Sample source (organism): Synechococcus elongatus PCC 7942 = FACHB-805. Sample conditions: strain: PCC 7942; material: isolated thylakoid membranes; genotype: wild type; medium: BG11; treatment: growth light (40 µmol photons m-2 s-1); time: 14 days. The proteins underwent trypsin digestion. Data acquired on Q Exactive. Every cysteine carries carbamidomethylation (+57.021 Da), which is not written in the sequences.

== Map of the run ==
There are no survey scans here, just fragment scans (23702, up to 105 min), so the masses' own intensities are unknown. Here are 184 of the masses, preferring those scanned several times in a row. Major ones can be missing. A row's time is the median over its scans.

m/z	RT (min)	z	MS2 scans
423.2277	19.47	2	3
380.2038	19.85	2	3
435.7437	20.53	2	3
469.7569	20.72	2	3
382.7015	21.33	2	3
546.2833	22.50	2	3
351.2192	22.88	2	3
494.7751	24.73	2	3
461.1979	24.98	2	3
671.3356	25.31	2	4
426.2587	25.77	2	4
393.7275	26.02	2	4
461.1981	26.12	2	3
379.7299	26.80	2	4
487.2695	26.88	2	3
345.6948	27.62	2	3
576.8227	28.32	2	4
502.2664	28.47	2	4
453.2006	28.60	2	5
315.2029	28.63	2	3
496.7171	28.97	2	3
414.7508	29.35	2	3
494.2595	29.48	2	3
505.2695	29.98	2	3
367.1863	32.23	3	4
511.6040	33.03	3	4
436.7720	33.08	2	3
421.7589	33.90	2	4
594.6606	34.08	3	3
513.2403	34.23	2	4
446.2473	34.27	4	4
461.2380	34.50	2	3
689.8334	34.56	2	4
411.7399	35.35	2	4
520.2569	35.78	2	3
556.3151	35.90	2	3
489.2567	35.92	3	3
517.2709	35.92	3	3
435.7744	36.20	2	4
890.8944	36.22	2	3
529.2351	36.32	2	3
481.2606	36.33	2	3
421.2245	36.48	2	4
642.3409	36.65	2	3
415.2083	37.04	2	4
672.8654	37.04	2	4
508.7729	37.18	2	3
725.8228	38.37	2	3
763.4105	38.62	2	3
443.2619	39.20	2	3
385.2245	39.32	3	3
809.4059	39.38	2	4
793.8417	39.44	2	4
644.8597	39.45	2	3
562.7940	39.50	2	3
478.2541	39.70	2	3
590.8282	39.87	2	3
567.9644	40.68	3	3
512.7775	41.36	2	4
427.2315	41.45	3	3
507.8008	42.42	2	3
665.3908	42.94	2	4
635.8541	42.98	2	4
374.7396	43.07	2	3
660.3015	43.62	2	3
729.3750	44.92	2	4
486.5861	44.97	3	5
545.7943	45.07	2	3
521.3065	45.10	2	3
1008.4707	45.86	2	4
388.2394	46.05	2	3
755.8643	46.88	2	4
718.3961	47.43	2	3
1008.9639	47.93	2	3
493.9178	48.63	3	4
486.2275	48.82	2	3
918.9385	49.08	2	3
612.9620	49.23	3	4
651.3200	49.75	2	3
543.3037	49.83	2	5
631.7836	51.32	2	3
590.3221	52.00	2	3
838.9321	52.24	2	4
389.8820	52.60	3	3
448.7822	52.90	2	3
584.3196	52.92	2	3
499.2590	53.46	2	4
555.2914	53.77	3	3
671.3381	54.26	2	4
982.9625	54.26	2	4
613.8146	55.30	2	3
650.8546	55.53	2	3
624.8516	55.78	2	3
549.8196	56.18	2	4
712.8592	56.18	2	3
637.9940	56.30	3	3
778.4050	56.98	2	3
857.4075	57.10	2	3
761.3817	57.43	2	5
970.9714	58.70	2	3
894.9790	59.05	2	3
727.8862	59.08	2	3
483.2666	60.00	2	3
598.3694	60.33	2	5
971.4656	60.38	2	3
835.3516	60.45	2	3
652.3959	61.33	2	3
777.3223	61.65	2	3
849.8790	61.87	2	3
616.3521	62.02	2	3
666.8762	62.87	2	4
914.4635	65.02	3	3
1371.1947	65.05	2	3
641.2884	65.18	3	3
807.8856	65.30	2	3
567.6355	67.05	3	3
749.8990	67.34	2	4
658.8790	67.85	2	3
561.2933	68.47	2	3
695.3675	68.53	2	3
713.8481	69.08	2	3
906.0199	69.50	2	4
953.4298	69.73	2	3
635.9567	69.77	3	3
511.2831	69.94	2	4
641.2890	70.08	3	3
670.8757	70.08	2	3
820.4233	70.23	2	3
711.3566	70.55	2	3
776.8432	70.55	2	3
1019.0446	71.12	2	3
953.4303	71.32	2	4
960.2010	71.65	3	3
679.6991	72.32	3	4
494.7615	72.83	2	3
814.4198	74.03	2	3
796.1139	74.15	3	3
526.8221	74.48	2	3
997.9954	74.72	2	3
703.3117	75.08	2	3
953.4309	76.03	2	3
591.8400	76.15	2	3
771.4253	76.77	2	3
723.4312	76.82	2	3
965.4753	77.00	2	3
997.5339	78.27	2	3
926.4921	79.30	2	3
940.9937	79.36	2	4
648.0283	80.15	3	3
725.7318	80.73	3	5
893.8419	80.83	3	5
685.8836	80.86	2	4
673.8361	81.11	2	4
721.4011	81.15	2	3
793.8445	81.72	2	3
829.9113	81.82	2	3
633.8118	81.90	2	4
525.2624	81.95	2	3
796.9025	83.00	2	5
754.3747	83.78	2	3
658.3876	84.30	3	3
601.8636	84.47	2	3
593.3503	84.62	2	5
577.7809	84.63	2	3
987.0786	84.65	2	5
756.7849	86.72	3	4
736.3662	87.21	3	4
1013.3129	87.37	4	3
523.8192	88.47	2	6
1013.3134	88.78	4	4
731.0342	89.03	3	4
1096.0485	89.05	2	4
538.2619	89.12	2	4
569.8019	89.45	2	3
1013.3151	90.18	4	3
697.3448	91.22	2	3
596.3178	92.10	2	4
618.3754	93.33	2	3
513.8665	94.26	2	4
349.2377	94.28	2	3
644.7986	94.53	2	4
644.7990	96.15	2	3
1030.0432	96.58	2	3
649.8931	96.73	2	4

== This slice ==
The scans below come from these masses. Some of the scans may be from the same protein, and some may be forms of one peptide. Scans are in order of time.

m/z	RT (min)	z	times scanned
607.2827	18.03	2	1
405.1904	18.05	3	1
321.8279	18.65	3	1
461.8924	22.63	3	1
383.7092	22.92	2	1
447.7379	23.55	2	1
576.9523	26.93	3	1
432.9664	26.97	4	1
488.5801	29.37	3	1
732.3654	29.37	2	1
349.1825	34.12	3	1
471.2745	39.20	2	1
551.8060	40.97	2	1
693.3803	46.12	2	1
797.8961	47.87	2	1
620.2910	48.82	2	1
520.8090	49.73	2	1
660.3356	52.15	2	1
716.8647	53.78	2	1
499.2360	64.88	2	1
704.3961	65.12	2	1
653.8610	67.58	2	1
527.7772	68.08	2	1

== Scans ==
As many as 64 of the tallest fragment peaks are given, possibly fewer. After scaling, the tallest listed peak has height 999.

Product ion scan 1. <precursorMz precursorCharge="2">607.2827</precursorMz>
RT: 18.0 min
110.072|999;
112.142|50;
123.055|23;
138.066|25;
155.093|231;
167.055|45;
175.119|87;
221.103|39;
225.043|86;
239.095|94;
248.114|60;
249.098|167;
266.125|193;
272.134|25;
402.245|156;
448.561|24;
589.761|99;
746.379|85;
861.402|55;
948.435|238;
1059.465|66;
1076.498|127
Sequence: HQSDQTDLNR (99%)
Protein: Phycocyanin linker protein 9K (Synpcc7942_1051, Q31PD8)
Ion assignments: 175.119 is y1, 402.245 is y3, 746.379 is y6, 861.402 is y7, 948.435 is y8, 1076.498 is y9, 266.125 is b2, 272.134 is y2-NH3, 1059.465 is y9-NH3, 248.114 is b2-H2O, 249.098 is b2-NH3, 110.072 is imm. H

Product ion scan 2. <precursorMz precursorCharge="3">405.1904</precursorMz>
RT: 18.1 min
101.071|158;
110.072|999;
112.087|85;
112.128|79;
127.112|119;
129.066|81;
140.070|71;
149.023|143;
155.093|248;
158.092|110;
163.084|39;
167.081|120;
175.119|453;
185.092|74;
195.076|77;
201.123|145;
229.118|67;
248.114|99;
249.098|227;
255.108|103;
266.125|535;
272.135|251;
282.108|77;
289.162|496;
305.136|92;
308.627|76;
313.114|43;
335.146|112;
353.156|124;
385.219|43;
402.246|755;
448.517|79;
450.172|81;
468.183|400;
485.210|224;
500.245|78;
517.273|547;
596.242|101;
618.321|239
Same neutral mass as scan 1, at another charge and at about the same time. Recurring here: scan 1's b2, y1 and y3.
Sequence: HQSDQTDLNR (99%)
Protein: Phycocyanin linker protein 9K (Synpcc7942_1051, Q31PD8)
Ion assignments: 175.119 is y1, 289.162 is y2, 402.246 is y3, 517.273 is y4, 618.321 is y5, 266.125 is b2, 353.156 is b3, 468.183 is b4, 596.242 is b5, 158.092 is y1-NH3, 272.135 is y2-NH3, 385.219 is y3-NH3, 500.245 is y4-NH3, 248.114 is b2-H2O, 249.098 is b2-NH3, 335.146 is b3-H2O, 450.172 is b4-H2O, 201.123 is int(DL-CO), 229.118 is int(DL), 101.071 is imm. Q, 110.072 is imm. H, 112.087 is imm. R-NH3

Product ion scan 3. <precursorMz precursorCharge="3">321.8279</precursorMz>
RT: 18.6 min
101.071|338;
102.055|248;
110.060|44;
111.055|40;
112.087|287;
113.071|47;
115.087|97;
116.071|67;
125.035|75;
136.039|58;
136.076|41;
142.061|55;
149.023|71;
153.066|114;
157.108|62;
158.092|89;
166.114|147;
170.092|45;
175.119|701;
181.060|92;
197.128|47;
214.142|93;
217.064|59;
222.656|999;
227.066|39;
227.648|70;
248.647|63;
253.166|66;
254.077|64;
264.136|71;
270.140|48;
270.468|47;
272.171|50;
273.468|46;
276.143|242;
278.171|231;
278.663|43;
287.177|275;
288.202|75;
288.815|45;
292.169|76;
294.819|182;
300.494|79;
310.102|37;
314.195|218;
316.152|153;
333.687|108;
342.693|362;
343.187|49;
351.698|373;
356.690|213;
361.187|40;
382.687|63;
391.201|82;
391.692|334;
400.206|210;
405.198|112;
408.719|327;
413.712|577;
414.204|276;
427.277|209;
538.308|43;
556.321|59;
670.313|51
Sequence: M[Oxidation]NEELRR (99%)
Protein: Phycocyanin linker protein 9K (Synpcc7942_1051, Q31PD8)
Ion assignments: 175.119 is y1, 166.114 is y2(2+), 222.656 is y3(2+), 287.177 is y4(2+), 351.698 is y5(2+), 408.719 is y6(2+), 157.108 is y1-H2O, 158.092 is y1-NH3, 314.195 is y2-NH3, 427.277 is y3-NH3, 214.142 is y3-NH3(2+), 556.321 is y4-NH3, 278.171 is y4-H2O(2+), 278.663 is y4-NH3(2+), 342.693 is y5-H2O(2+), 343.187 is y5-NH3(2+), 400.206 is y6-NH3(2+), 300.494 is prec-CH4SO(3+), 316.152 is prec-NH3(3+), 102.055 is imm. E, 112.087 is imm. R-NH3

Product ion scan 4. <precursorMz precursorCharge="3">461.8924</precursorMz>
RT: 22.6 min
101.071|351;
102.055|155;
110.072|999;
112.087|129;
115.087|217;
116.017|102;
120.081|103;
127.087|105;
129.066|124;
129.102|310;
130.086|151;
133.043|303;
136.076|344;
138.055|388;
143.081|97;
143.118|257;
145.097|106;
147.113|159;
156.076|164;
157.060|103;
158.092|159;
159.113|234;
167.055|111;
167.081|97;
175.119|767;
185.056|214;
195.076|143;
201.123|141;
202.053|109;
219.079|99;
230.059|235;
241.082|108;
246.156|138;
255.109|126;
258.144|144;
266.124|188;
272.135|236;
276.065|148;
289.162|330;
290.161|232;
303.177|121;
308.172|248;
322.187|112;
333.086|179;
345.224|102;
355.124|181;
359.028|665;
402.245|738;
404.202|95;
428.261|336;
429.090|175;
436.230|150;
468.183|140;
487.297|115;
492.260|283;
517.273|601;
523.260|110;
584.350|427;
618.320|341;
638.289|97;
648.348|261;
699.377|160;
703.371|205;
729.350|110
Relative to scan 1, this peptide measures about 170.10 Da heavier. The peaks in common include scan 1's y1 and y3. Moved by the same mass: that scan's b2 to 436.230 (b4 here).
Sequence: GLHQSDQTDLNR (99%)
Protein: Phycocyanin linker protein 9K (Synpcc7942_1051, Q31PD8)
Ion assignments: 175.119 is y1, 289.162 is y2, 402.245 is y3, 517.273 is y4, 618.320 is y5, 308.172 is b3, 436.230 is b4, 523.260 is b5, 638.289 is b6, 158.092 is y1-NH3, 272.135 is y2-NH3, 729.350 is y6-NH3, 290.161 is b3-H2O, 143.118 is a2, 468.183 is int(HQSD), 101.071 is imm. Q, 110.072 is imm. H, 112.087 is imm. R-NH3

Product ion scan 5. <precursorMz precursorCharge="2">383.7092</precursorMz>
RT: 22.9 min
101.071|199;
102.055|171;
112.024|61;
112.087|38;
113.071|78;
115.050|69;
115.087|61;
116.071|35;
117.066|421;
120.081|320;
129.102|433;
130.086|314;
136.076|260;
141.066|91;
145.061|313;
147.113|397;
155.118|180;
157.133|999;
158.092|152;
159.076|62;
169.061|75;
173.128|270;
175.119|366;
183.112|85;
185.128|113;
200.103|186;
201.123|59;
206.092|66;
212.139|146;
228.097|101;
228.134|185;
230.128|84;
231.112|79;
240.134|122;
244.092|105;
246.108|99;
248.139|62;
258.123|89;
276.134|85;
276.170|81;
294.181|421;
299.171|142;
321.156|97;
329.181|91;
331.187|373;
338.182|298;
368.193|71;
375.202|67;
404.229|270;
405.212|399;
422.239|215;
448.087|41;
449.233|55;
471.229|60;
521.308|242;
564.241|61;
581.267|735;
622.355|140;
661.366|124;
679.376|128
Sequence: SGTVQFK (99%)
Protein: Phycocyanin linker protein 9K (Synpcc7942_1051, Q31PD8)
Ion assignments: 147.113 is y1, 294.181 is y2, 422.239 is y3, 521.308 is y4, 622.355 is y5, 679.376 is y6, 145.061 is b2, 246.108 is b3, 129.102 is y1-H2O, 130.086 is y1-NH3, 276.170 is y2-H2O, 404.229 is y3-H2O, 405.212 is y3-NH3, 661.366 is y6-H2O, 331.187 is y6-H2O(2+), 228.097 is b3-H2O, 117.066 is a2, 329.181 is int(TVQ), 375.202 is int(VQF), 101.071 is imm. Q, 120.081 is imm. F

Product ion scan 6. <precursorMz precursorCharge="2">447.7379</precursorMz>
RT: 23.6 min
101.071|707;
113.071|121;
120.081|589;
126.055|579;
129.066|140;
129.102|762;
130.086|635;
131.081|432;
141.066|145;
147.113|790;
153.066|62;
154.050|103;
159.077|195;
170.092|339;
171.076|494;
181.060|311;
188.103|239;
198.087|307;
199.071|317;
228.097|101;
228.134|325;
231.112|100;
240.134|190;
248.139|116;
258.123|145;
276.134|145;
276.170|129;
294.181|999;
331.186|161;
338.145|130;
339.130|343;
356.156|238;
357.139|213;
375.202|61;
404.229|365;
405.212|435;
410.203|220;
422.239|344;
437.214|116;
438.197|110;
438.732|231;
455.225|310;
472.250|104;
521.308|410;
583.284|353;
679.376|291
Relative to scan 5, the neutral mass is about 128.06 Da heavier. Shared peaks include that scan's y1, y2, y3, y4 and y6.
Sequence: QSGTVQFK (99%)
Protein: Phycocyanin linker protein 9K (Synpcc7942_1051, Q31PD8)
Ion assignments: 147.113 is y1, 294.181 is y2, 422.239 is y3, 521.308 is y4, 679.376 is y6, 129.102 is y1-H2O, 130.086 is y1-NH3, 276.170 is y2-H2O, 404.229 is y3-H2O, 405.212 is y3-NH3, 331.186 is y6-H2O(2+), 198.087 is b2-H2O, 199.071 is b2-NH3, 356.156 is b4-H2O, 357.139 is b4-NH3, 455.225 is b5-H2O, 583.284 is b6-H2O, 101.071 is a1, 188.103 is a2, 438.732 is prec-H2O(2+), 131.081 is int(GT-CO), 141.066 is int(GT-H2O), 159.077 is int(GT), 228.134 is int(VQ), 248.139 is int(QF-CO), 276.134 is int(QF), 375.202 is int(VQF), 120.081 is imm. F

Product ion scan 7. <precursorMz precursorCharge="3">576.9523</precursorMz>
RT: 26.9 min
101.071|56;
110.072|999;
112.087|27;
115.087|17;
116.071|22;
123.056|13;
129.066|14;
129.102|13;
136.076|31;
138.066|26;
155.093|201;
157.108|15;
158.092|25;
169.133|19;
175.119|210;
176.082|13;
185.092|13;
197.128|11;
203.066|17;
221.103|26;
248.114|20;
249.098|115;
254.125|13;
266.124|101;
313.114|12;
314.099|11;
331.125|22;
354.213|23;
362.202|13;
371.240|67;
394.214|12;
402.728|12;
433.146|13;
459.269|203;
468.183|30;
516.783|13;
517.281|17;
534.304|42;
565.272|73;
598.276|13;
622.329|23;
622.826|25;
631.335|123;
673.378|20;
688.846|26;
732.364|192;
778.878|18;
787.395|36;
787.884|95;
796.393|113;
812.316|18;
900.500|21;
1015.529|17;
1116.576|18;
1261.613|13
Against scan 2, the neutral mass is about 515.29 Da heavier. Shared peaks include that scan's b2, b4 and y1.
Sequence: HQSDQTDLNRYPVR (99%)
Protein: Phycocyanin linker protein 9K (Synpcc7942_1051, Q31PD8)
Ion assignments: 175.119 is y1, 371.240 is y3, 534.304 is y4, 402.728 is y6(2+), 459.269 is y7(2+), 516.783 is y8(2+), 631.335 is y10(2+), 688.846 is y11(2+), 732.364 is y12(2+), 796.393 is y13(2+), 266.124 is b2, 468.183 is b4, 812.316 is b7, 598.276 is b10(2+), 157.108 is y1-H2O, 158.092 is y1-NH3, 354.213 is y3-NH3, 517.281 is y4-NH3, 673.378 is y5-NH3, 394.214 is y6-NH3(2+), 900.500 is y7-NH3, 1015.529 is y8-NH3, 1116.576 is y9-NH3, 622.329 is y10-H2O(2+), 622.826 is y10-NH3(2+), 787.395 is y13-H2O(2+), 787.884 is y13-NH3(2+), 248.114 is b2-H2O, 249.098 is b2-NH3, 169.133 is int(PV-CO), 197.128 is int(PV), 203.066 is int(SD), 313.114 is int(QSD-H2O), 331.125 is int(QSD), 101.071 is imm. Q, 110.072 is imm. H, 112.087 is imm. R-NH3, 136.076 is imm. Y

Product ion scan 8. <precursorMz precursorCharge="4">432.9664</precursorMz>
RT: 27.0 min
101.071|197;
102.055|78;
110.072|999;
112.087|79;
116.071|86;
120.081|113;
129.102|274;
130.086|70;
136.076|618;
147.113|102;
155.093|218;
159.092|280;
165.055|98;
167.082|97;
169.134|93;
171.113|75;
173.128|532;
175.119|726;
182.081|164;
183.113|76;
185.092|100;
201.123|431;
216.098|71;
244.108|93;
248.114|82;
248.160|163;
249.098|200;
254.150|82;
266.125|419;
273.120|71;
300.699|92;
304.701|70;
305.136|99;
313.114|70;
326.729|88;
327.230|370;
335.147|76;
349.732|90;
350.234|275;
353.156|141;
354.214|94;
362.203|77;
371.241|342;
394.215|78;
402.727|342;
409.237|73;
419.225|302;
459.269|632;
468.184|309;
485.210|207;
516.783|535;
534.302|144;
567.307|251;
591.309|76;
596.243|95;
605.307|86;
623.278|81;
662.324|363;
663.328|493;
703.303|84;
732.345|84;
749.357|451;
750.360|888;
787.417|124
Same neutral mass as scan 7, in a different charge state and at about the same time. The peaks in common include that scan's b2, b4, y1, y3, y4, y6(2+), y7(2+) and y8(2+).
Sequence: HQSDQTDLNRYPVR (99%)
Protein: Phycocyanin linker protein 9K (Synpcc7942_1051, Q31PD8)
Ion assignments: 175.119 is y1, 371.241 is y3, 534.302 is y4, 402.727 is y6(2+), 459.269 is y7(2+), 516.783 is y8(2+), 567.307 is y9(2+), 266.125 is b2, 353.156 is b3, 468.184 is b4, 596.243 is b5, 354.214 is y3-NH3, 787.417 is y6-NH3, 394.215 is y6-NH3(2+), 248.114 is b2-H2O, 249.098 is b2-NH3, 335.147 is b3-H2O, 216.098 is int(QS), 101.071 is imm. Q, 110.072 is imm. H, 112.087 is imm. R-NH3, 136.076 is imm. Y

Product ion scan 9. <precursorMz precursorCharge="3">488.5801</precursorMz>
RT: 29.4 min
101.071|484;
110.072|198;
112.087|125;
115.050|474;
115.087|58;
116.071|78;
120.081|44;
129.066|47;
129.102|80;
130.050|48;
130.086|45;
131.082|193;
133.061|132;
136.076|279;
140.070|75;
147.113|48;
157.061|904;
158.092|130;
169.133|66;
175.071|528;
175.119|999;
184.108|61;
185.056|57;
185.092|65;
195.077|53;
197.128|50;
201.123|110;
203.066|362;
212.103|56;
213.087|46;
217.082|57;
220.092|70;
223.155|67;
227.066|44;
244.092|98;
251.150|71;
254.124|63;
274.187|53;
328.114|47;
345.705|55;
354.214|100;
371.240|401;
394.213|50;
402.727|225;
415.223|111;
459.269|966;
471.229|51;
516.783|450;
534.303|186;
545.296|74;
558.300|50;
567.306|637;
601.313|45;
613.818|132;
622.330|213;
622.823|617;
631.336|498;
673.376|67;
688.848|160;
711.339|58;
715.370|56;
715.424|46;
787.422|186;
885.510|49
Compared with scan 7, this peptide measures about 265.12 Da lighter. Shared peaks include scan 7's y1, y3, y4, y6(2+), y7(2+), y8(2+), y10(2+) and y11(2+). Moved by the same mass: scan 7's b4 to 203.066 (b2 here).
Sequence: SDQTDLNRYPVR (99%)
Protein: Phycocyanin linker protein 9K (Synpcc7942_1051, Q31PD8)
Ion assignments: 175.119 is y1, 274.187 is y2, 371.240 is y3, 534.303 is y4, 345.705 is y5(2+), 402.727 is y6(2+), 459.269 is y7(2+), 516.783 is y8(2+), 567.306 is y9(2+), 631.336 is y10(2+), 688.848 is y11(2+), 203.066 is b2, 158.092 is y1-NH3, 354.214 is y3-NH3, 673.376 is y5-NH3, 787.422 is y6-NH3, 394.213 is y6-NH3(2+), 558.300 is y9-H2O(2+), 622.330 is y10-H2O(2+), 622.823 is y10-NH3(2+), 185.056 is b2-H2O, 175.071 is a2, 169.133 is int(PV-CO), 197.128 is int(PV), 217.082 is int(TD), 244.092 is int(DQ), 101.071 is imm. Q, 112.087 is imm. R-NH3, 136.076 is imm. Y

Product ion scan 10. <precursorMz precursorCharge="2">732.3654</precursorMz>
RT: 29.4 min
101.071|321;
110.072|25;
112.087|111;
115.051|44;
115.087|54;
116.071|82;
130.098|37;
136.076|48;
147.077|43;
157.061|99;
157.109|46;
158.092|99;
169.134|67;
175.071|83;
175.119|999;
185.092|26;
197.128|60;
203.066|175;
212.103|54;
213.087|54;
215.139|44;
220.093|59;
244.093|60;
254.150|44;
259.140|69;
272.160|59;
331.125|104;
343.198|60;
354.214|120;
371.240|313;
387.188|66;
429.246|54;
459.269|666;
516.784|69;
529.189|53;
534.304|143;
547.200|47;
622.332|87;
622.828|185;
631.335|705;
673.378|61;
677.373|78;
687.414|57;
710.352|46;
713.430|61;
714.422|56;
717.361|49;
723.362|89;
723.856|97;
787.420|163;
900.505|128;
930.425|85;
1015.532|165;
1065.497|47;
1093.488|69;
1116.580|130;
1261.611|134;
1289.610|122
Same neutral mass as scan 9, at another charge and at about the same time. The peaks in common include that scan's b2, y1, y3, y4, y7(2+), y8(2+) and y10(2+).
Sequence: SDQTDLNRYPVR (99%)
Protein: Phycocyanin linker protein 9K (Synpcc7942_1051, Q31PD8)
Ion assignments: 175.119 is y1, 371.240 is y3, 534.304 is y4, 459.269 is y7(2+), 516.784 is y8(2+), 631.335 is y10(2+), 203.066 is b2, 331.125 is b3, 547.200 is b5, 930.425 is b8, 1093.488 is b9, 1289.610 is b11, 157.109 is y1-H2O, 158.092 is y1-NH3, 354.214 is y3-NH3, 673.378 is y5-NH3, 787.420 is y6-NH3, 900.505 is y7-NH3, 1015.532 is y8-NH3, 1116.580 is y9-NH3, 622.332 is y10-H2O(2+), 622.828 is y10-NH3(2+), 529.189 is b5-H2O, 175.071 is a2, 1065.497 is a9, 1261.611 is a11, 723.362 is prec-H2O(2+), 723.856 is prec-NH3(2+), 169.134 is int(PV-CO), 197.128 is int(PV), 244.093 is int(DQ), 101.071 is imm. Q, 112.087 is imm. R-NH3, 136.076 is imm. Y

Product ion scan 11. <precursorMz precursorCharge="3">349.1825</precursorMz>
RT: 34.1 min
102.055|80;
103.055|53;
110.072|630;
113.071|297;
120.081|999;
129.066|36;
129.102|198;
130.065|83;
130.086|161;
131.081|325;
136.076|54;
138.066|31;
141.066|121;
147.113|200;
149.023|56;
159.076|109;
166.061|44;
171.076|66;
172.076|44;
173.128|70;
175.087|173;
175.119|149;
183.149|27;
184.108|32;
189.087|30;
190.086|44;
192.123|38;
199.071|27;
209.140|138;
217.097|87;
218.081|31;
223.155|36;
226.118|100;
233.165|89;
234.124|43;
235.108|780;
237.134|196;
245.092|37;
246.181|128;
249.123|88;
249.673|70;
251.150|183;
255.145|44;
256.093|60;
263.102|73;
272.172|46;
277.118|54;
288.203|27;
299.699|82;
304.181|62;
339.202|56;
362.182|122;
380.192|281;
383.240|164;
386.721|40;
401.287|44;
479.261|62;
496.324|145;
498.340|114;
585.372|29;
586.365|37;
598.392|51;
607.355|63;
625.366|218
Sequence: GTDFELHVK (99%)
Protein: Biotin carboxyl carrier protein of acetyl-CoA carboxylase (accB, Q54761)
Ion assignments: 147.113 is y1, 246.181 is y2, 383.240 is y3, 192.123 is y3(2+), 496.324 is y4, 625.366 is y5, 386.721 is y6(2+), 159.076 is b2, 129.102 is y1-H2O, 130.086 is y1-NH3, 607.355 is y5-H2O, 304.181 is y5-H2O(2+), 141.066 is b2-H2O, 256.093 is b3-H2O, 131.081 is a2, 209.140 is int(HV-CO), 223.155 is int(LH-CO), 235.108 is int(DF-CO), 237.134 is int(HV), 249.123 is int(FE-CO), 251.150 is int(LH), 263.102 is int(DF), 277.118 is int(FE), 362.182 is int(ELH-H2O), 380.192 is int(ELH), 479.261 is int(ELHV), 102.055 is imm. E, 110.072 is imm. H, 120.081 is imm. F

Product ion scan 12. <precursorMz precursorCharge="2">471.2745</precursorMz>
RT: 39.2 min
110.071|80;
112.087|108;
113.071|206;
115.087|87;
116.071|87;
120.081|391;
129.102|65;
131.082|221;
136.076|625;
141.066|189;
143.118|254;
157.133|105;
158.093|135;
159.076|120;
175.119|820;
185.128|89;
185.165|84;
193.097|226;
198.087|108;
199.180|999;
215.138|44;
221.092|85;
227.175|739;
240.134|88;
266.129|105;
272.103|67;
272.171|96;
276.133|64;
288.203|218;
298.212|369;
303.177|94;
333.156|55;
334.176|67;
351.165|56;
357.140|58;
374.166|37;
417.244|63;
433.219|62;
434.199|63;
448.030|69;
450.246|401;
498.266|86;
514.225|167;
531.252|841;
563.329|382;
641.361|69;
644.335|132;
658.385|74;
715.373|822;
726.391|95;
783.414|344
Sequence: LIALPSGDR (90%)
Protein: Uncharacterized protein (Synpcc7942_2013, Q31LM6)
Ion assignments: 175.119 is y1, 434.199 is y4, 531.252 is y5, 266.129 is y5(2+), 644.335 is y6, 715.373 is y7, 227.175 is b2, 298.212 is b3, 158.093 is y1-NH3, 514.225 is y5-NH3, 199.180 is a2, 157.133 is int(IA-CO), 185.128 is int(IA), 357.140 is int(PSGD), 112.087 is imm. R-NH3
Apparently also in the isolation window: GTGYLFQR [z=2] - 159.076 is b2, 303.177 is y2, 450.246 is y3, 563.329 is y4, 726.391 is y5, 783.414 is y6

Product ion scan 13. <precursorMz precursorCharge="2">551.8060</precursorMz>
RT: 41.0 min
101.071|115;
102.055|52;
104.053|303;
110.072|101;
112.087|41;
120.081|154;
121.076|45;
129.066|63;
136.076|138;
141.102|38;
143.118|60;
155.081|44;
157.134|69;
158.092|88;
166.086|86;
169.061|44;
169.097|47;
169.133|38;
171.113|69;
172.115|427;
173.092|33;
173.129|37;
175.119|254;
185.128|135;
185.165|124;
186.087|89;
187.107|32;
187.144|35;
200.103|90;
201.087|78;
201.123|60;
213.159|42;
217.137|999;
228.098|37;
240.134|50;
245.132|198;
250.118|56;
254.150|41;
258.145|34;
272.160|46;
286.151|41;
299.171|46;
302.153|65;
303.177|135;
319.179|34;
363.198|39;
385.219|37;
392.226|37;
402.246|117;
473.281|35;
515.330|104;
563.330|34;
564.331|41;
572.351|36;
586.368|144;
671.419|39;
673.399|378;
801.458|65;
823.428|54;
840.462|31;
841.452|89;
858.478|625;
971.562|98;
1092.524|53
Sequence: MLGQSALVGAR (99%)
Protein: Phycocyanin linker protein 9K (Synpcc7942_1051, Q31PD8)
Ion assignments: 175.119 is y1, 303.177 is y3, 402.246 is y4, 515.330 is y5, 586.368 is y6, 673.399 is y7, 801.458 is y8, 858.478 is y9, 971.562 is y10, 245.132 is b2, 302.153 is b3, 158.092 is y1-NH3, 286.151 is y3-NH3, 385.219 is y4-NH3, 392.226 is y8-H2O(2+), 840.462 is y9-H2O, 841.452 is y9-NH3, 217.137 is a2, 129.066 is int(GA), 143.118 is int(LG-CO), 157.134 is int(AL-CO), 171.113 is int(LG), 185.128 is int(AL), 185.165 is int(LV-CO), 186.087 is int(GQ), 213.159 is int(LV), 254.150 is int(SAL-H2O), 272.160 is int(SAL), 299.171 is int(LGQ), 101.071 is imm. Q, 104.053 is imm. M, 112.087 is imm. R-NH3

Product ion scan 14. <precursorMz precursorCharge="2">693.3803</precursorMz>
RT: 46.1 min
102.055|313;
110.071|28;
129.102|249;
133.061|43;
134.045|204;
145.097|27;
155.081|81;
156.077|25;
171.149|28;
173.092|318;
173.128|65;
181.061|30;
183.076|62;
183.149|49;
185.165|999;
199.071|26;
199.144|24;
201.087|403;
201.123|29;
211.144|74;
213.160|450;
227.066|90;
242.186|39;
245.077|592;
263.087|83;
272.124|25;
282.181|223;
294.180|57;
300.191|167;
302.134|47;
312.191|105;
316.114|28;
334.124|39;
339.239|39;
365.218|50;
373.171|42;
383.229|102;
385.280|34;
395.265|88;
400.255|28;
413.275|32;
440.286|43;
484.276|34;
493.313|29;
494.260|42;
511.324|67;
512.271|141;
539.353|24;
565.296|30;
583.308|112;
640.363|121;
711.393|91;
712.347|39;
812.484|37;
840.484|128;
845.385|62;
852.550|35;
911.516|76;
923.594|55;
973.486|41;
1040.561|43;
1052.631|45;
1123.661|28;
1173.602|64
Sequence: IVSIKPLTAEAED (99%)
Protein: Phycocyanin linker protein 9K (Synpcc7942_1051, Q31PD8)
Ion assignments: 134.045 is y1, 263.087 is y2, 334.124 is y3, 845.385 is y8, 973.486 is y9, 1173.602 is y11, 213.160 is b2, 300.191 is b3, 413.275 is b4, 852.550 is b8, 923.594 is b9, 1052.631 is b10, 1123.661 is b11, 245.077 is y2-H2O, 316.114 is y3-H2O, 282.181 is b3-H2O, 395.265 is b4-H2O, 185.165 is a2, 385.280 is a4, 145.097 is int(TA-CO), 155.081 is int(TA-H2O), 173.092 is int(TA), 173.128 is int(SI-CO), 183.076 is int(AE-H2O), 183.149 is int(PL-CO), 201.087 is int(AE), 201.123 is int(SI), 211.144 is int(PL), 242.186 is int(IK), 272.124 is int(AEA), 294.180 is int(PLT-H2O), 302.134 is int(TAE), 312.191 is int(PLT), 339.239 is int(IKP), 373.171 is int(TAEA), 383.229 is int(PLTA), 440.286 is int(KPLT), 512.271 is int(PLTAE), 583.308 is int(PLTAEA), 102.055 is imm. E

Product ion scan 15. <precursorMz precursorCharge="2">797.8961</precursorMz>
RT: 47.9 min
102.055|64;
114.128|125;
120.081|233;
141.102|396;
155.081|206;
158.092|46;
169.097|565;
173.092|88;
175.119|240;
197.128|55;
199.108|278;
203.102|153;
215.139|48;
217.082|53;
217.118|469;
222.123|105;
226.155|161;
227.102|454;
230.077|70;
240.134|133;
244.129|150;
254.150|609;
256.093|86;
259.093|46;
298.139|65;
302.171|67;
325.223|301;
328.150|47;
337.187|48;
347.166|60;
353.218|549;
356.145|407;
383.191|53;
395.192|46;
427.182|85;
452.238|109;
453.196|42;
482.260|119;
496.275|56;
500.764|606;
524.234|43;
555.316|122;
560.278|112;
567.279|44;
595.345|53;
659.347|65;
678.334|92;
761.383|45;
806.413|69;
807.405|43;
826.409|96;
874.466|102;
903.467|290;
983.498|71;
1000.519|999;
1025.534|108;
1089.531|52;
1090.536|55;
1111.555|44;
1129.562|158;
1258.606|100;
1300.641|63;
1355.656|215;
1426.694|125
Sequence: APAPEEPPFVNVGDR (99%)
Protein: Biotin carboxyl carrier protein of acetyl-CoA carboxylase (accB, Q54761)
Ion assignments: 175.119 is y1, 347.166 is y3, 560.278 is y5, 659.347 is y6, 806.413 is y7, 903.467 is y8, 452.238 is y8(2+), 1000.519 is y9, 500.764 is y9(2+), 1129.562 is y10, 1258.606 is y11, 1355.656 is y12, 678.334 is y12(2+), 1426.694 is y13, 169.097 is b2, 240.134 is b3, 337.187 is b4, 158.092 is y1-NH3, 983.498 is y9-NH3, 1111.555 is y10-H2O, 222.123 is b3-H2O, 141.102 is a2, 199.108 is int(PE-CO), 227.102 is int(PE), 259.093 is int(EE), 298.139 is int(APE), 356.145 is int(PEE), 395.192 is int(PAPE), 427.182 is int(APEE), 453.196 is int(PEEP), 524.234 is int(PAPEE), 102.055 is imm. E, 120.081 is imm. F

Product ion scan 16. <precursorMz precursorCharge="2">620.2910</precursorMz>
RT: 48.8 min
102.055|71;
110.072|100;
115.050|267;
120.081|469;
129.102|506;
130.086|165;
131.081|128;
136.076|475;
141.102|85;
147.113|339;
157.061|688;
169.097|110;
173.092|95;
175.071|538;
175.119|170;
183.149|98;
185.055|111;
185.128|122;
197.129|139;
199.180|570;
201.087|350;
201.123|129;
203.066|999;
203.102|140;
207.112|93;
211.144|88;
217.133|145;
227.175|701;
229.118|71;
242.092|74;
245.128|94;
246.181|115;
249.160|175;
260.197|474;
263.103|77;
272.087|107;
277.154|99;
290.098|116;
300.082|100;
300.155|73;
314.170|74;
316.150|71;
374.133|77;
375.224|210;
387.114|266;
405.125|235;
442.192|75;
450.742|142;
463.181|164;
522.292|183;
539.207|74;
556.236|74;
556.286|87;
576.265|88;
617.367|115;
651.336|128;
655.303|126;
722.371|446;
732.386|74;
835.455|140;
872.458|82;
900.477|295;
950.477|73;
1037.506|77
Sequence: SDSDIAEFDLK (99%)
Protein: Biotin carboxyl carrier protein of acetyl-CoA carboxylase (accB, Q54761)
Ion assignments: 147.113 is y1, 260.197 is y2, 375.224 is y3, 522.292 is y4, 651.336 is y5, 722.371 is y6, 835.455 is y7, 950.477 is y8, 1037.506 is y9, 203.066 is b2, 290.098 is b3, 405.125 is b4, 129.102 is y1-H2O, 130.086 is y1-NH3, 185.055 is b2-H2O, 272.087 is b3-H2O, 387.114 is b4-H2O, 175.071 is a2, 300.155 is int(DIA), 314.170 is int(IAE), 316.150 is int(SDI), 463.181 is int(AEFD), 102.055 is imm. E, 120.081 is imm. F

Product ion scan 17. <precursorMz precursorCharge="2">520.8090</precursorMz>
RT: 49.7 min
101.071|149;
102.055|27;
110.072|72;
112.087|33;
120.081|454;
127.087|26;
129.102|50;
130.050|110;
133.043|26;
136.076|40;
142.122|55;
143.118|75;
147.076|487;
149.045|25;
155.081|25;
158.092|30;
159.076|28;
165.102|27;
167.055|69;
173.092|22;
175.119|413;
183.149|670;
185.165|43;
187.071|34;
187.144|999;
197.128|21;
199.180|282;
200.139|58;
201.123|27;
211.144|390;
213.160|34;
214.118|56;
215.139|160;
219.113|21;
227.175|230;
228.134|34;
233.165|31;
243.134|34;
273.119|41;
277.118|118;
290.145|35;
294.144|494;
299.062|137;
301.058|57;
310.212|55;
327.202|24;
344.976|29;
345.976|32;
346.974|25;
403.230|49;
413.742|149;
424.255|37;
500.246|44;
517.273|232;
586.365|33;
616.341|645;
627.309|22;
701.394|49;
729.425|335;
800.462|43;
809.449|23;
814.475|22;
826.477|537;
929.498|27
Sequence: no reliable match

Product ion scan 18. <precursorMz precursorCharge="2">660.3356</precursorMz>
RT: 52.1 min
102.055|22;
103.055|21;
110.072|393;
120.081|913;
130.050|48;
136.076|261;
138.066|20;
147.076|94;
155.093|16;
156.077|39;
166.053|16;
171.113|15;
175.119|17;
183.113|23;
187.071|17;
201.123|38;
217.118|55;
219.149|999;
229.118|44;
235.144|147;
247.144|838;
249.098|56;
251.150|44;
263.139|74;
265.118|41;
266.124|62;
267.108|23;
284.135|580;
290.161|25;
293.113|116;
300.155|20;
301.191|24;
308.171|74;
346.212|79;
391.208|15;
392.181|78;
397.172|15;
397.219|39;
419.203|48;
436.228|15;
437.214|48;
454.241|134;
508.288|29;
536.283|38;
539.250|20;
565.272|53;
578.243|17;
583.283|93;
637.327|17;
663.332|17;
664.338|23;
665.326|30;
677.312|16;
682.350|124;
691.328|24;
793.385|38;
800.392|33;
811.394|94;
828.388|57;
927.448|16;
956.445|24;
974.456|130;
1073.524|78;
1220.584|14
Sequence: VFVYEVEGLHQ (99%)
Protein: Phycocyanin linker protein 9K (Synpcc7942_1051, Q31PD8)
Ion assignments: 147.076 is y1, 284.135 is y2, 397.219 is y3, 454.241 is y4, 583.283 is y5, 682.350 is y6, 811.394 is y7, 974.456 is y8, 1073.524 is y9, 1220.584 is y10, 247.144 is b2, 346.212 is b3, 130.050 is y1-NH3, 266.124 is y2-H2O, 267.108 is y2-NH3, 436.228 is y4-H2O, 437.214 is y4-NH3, 565.272 is y5-H2O, 664.338 is y6-H2O, 665.326 is y6-NH3, 793.385 is y7-H2O, 956.445 is y8-H2O, 219.149 is a2, 171.113 is int(GL), 187.071 is int(EG), 201.123 is int(EV-CO), 229.118 is int(EV), 235.144 is int(VY-CO), 251.150 is int(LH), 263.139 is int(VY), 265.118 is int(YE-CO), 293.113 is int(YE), 300.155 is int(EGL), 308.171 is int(GLH), 392.181 is int(VYE), 539.250 is int(FVYE), 102.055 is imm. E, 110.072 is imm. H, 120.081 is imm. F, 136.076 is imm. Y

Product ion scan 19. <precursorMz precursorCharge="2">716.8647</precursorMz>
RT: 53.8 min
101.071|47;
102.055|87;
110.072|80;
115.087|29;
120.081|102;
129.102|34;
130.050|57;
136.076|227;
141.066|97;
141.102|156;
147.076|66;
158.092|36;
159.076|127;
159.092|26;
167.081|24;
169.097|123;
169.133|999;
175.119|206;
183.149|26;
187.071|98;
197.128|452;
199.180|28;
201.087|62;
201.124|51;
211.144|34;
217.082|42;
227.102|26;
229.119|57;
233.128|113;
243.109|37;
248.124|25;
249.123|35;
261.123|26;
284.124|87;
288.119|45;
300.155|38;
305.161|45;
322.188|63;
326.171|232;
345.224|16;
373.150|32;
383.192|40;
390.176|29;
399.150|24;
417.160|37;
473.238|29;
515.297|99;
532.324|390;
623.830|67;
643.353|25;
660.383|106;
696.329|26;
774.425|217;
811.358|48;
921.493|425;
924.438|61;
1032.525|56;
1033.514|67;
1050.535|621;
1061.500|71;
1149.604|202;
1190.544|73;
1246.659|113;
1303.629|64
Sequence: GEPVEFNQPLFR (99%)
Protein: Biotin carboxyl carrier protein of acetyl-CoA carboxylase (accB, Q54761)
Ion assignments: 175.119 is y1, 322.188 is y2, 532.324 is y4, 660.383 is y5, 774.425 is y6, 921.493 is y7, 1050.535 is y8, 1149.604 is y9, 1246.659 is y10, 623.830 is y10(2+), 187.071 is b2, 284.124 is b3, 383.192 is b4, 158.092 is y1-NH3, 305.161 is y2-NH3, 515.297 is y4-NH3, 643.353 is y5-NH3, 1032.525 is y8-H2O, 1033.514 is y8-NH3, 159.076 is a2, 169.133 is int(PV-CO), 183.149 is int(PL-CO), 197.128 is int(PV), 201.124 is int(VE-CO), 211.144 is int(PL), 227.102 is int(EP), 229.119 is int(VE), 243.109 is int(NQ), 326.171 is int(EPV), 390.176 is int(FNQ), 473.238 is int(PVEF), 101.071 is imm. Q, 102.055 is imm. E, 120.081 is imm. F

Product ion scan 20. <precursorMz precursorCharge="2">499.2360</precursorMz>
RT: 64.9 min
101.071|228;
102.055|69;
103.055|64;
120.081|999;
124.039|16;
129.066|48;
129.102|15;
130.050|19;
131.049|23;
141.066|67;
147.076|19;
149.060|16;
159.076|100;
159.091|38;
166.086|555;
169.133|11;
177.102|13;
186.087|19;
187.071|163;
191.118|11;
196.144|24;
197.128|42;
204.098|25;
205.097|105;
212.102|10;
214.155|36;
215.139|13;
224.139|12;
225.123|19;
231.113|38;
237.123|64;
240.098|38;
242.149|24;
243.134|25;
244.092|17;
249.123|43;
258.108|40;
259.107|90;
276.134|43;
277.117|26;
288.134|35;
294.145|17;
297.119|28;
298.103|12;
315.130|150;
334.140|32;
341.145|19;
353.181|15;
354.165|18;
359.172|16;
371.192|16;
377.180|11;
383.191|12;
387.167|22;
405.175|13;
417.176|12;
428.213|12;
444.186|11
Sequence: no peptide assigned

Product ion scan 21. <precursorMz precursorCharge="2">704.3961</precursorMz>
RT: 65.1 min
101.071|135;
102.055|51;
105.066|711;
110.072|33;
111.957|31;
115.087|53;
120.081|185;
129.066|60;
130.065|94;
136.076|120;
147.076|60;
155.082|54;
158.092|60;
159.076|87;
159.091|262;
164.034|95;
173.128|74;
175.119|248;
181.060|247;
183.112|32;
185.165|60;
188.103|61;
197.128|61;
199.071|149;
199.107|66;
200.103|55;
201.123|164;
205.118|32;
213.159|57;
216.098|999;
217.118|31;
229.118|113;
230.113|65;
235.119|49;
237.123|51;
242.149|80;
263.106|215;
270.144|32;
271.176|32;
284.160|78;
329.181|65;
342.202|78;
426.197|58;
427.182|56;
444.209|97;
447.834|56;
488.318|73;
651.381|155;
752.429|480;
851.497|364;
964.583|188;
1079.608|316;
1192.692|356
Sequence: SQLDLVTYSLLR (99%)
Protein: peptidylprolyl isomerase (Synpcc7942_1906, Q31LY3)
Ion assignments: 175.119 is y1, 488.318 is y4, 651.381 is y5, 752.429 is y6, 851.497 is y7, 964.583 is y8, 1079.608 is y9, 1192.692 is y10, 216.098 is b2, 329.181 is b3, 444.209 is b4, 158.092 is y1-NH3, 271.176 is y2-NH3, 199.071 is b2-NH3, 426.197 is b4-H2O, 427.182 is b4-NH3, 188.103 is a2, 173.128 is int(VT-CO), 183.112 is int(VT-H2O), 185.165 is int(LV-CO), 201.123 is int(VT), 213.159 is int(LV), 229.118 is int(LD), 242.149 is int(QL), 342.202 is int(LDL), 101.071 is imm. Q, 136.076 is imm. Y

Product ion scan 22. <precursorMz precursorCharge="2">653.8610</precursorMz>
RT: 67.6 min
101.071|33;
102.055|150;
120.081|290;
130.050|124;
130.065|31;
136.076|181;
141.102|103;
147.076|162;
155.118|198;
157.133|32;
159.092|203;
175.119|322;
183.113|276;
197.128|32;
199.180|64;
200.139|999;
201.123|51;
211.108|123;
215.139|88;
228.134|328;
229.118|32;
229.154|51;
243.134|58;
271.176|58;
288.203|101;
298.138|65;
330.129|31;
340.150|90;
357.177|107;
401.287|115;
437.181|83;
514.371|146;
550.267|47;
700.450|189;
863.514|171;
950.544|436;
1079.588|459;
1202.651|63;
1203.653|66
Sequence: NLESYWLIIR (99%)
Protein: peptidylprolyl isomerase (Synpcc7942_1906, Q31LY3)
Ion assignments: 175.119 is y1, 288.203 is y2, 401.287 is y3, 514.371 is y4, 700.450 is y5, 863.514 is y6, 950.544 is y7, 1079.588 is y8, 228.134 is b2, 357.177 is b3, 271.176 is y2-NH3, 211.108 is b2-NH3, 340.150 is b3-NH3, 200.139 is a2, 215.139 is int(LE-CO), 243.134 is int(LE), 437.181 is int(SYW), 550.267 is int(SYWL), 102.055 is imm. E, 136.076 is imm. Y, 159.092 is imm. W

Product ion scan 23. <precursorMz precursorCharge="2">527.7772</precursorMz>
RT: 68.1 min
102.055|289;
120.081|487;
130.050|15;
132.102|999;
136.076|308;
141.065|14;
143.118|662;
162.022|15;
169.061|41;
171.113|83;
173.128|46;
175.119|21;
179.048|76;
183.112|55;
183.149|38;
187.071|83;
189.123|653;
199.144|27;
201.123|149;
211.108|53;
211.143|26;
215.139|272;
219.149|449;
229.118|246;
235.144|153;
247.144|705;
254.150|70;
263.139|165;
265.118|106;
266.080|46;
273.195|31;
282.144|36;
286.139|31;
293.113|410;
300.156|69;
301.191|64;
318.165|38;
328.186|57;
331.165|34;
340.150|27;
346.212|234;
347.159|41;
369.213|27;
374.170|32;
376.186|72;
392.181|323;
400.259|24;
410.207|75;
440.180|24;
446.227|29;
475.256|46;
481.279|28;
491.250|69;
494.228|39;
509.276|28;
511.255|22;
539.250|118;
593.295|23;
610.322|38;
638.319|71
Relative to scan 18, the neutral mass is about 265.12 Da lighter. The peaks in common include that scan's b2 and b3. Shifted by that mass: that scan's y3 to 132.102 (y1 here), y4 to 189.123 (y2 here), y5 to 318.165 (y3 here).
Sequence: VFVYEVEGL (99%)
Protein: Phycocyanin linker protein 9K (Synpcc7942_1051, Q31PD8)
Ion assignments: 132.102 is y1, 189.123 is y2, 318.165 is y3, 247.144 is b2, 346.212 is b3, 509.276 is b4, 638.319 is b5, 171.113 is y2-H2O, 300.156 is y3-H2O, 219.149 is a2, 481.279 is a4, 610.322 is a5, 169.061 is int(EG-H2O), 187.071 is int(EG), 201.123 is int(EV-CO), 211.108 is int(EV-H2O), 229.118 is int(EV), 235.144 is int(VY-CO), 263.139 is int(VY), 265.118 is int(YE-CO), 286.139 is int(VEG), 293.113 is int(YE), 374.170 is int(VYE-H2O), 392.181 is int(VYE), 410.207 is int(FVY), 491.250 is int(VYEV), 539.250 is int(FVYE), 102.055 is imm. E, 120.081 is imm. F, 136.076 is imm. Y

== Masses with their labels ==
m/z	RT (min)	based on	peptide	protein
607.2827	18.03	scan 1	HQSDQTDLNR	Phycocyanin linker protein 9K (Q31PD8)
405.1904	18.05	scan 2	HQSDQTDLNR	Phycocyanin linker protein 9K (Q31PD8)
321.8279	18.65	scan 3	M[Oxidation]NEELRR	Phycocyanin linker protein 9K (Q31PD8)
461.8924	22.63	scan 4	GLHQSDQTDLNR	Phycocyanin linker protein 9K (Q31PD8)
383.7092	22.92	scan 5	SGTVQFK	Phycocyanin linker protein 9K (Q31PD8)
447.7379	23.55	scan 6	QSGTVQFK	Phycocyanin linker protein 9K (Q31PD8)
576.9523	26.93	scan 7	HQSDQTDLNRYPVR	Phycocyanin linker protein 9K (Q31PD8)
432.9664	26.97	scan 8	HQSDQTDLNRYPVR	Phycocyanin linker protein 9K (Q31PD8)
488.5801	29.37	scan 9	SDQTDLNRYPVR	Phycocyanin linker protein 9K (Q31PD8)
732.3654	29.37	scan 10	SDQTDLNRYPVR	Phycocyanin linker protein 9K (Q31PD8)
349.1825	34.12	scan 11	GTDFELHVK	accB
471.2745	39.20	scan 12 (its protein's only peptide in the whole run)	LIALPSGDR	Uncharacterized protein (Q31LM6) (rests on one peptide)
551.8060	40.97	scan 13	MLGQSALVGAR	Phycocyanin linker protein 9K (Q31PD8)
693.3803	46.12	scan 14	IVSIKPLTAEAED	Phycocyanin linker protein 9K (Q31PD8)
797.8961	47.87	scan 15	APAPEEPPFVNVGDR	accB
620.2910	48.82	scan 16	SDSDIAEFDLK	accB
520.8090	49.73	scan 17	unlabelled	-
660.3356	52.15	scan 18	VFVYEVEGLHQ	Phycocyanin linker protein 9K (Q31PD8)
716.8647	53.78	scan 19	GEPVEFNQPLFR	accB
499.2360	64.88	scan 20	unlabelled	-
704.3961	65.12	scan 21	SQLDLVTYSLLR	peptidylprolyl isomerase (Q31LY3)
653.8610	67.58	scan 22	NLESYWLIIR	peptidylprolyl isomerase (Q31LY3)
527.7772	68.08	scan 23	VFVYEVEGL	Phycocyanin linker protein 9K (Q31PD8)

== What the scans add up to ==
- Scans 1, 2, 3, 4, 5, 6, 7, 8, 9, 10, 13, 14, 18 and 23: 11 peptides of Phycocyanin linker protein 9K (Synpcc7942_1051, Q31PD8). These scans cover residues 1-11, 19-49, 55-61 and 69-81 of its 81 residues.
- Scans 11, 15, 16 and 19: 4 peptides of Biotin carboxyl carrier protein of acetyl-CoA carboxylase (accB, Q54761). These scans cover residues 16-35, 94-108 and 143-154 of its 158 residues.
- Scans 21 and 22: 2 peptides of peptidylprolyl isomerase (Synpcc7942_1906, Q31LY3). These scans cover residues 120-131 and 200-209 of its 246 residues.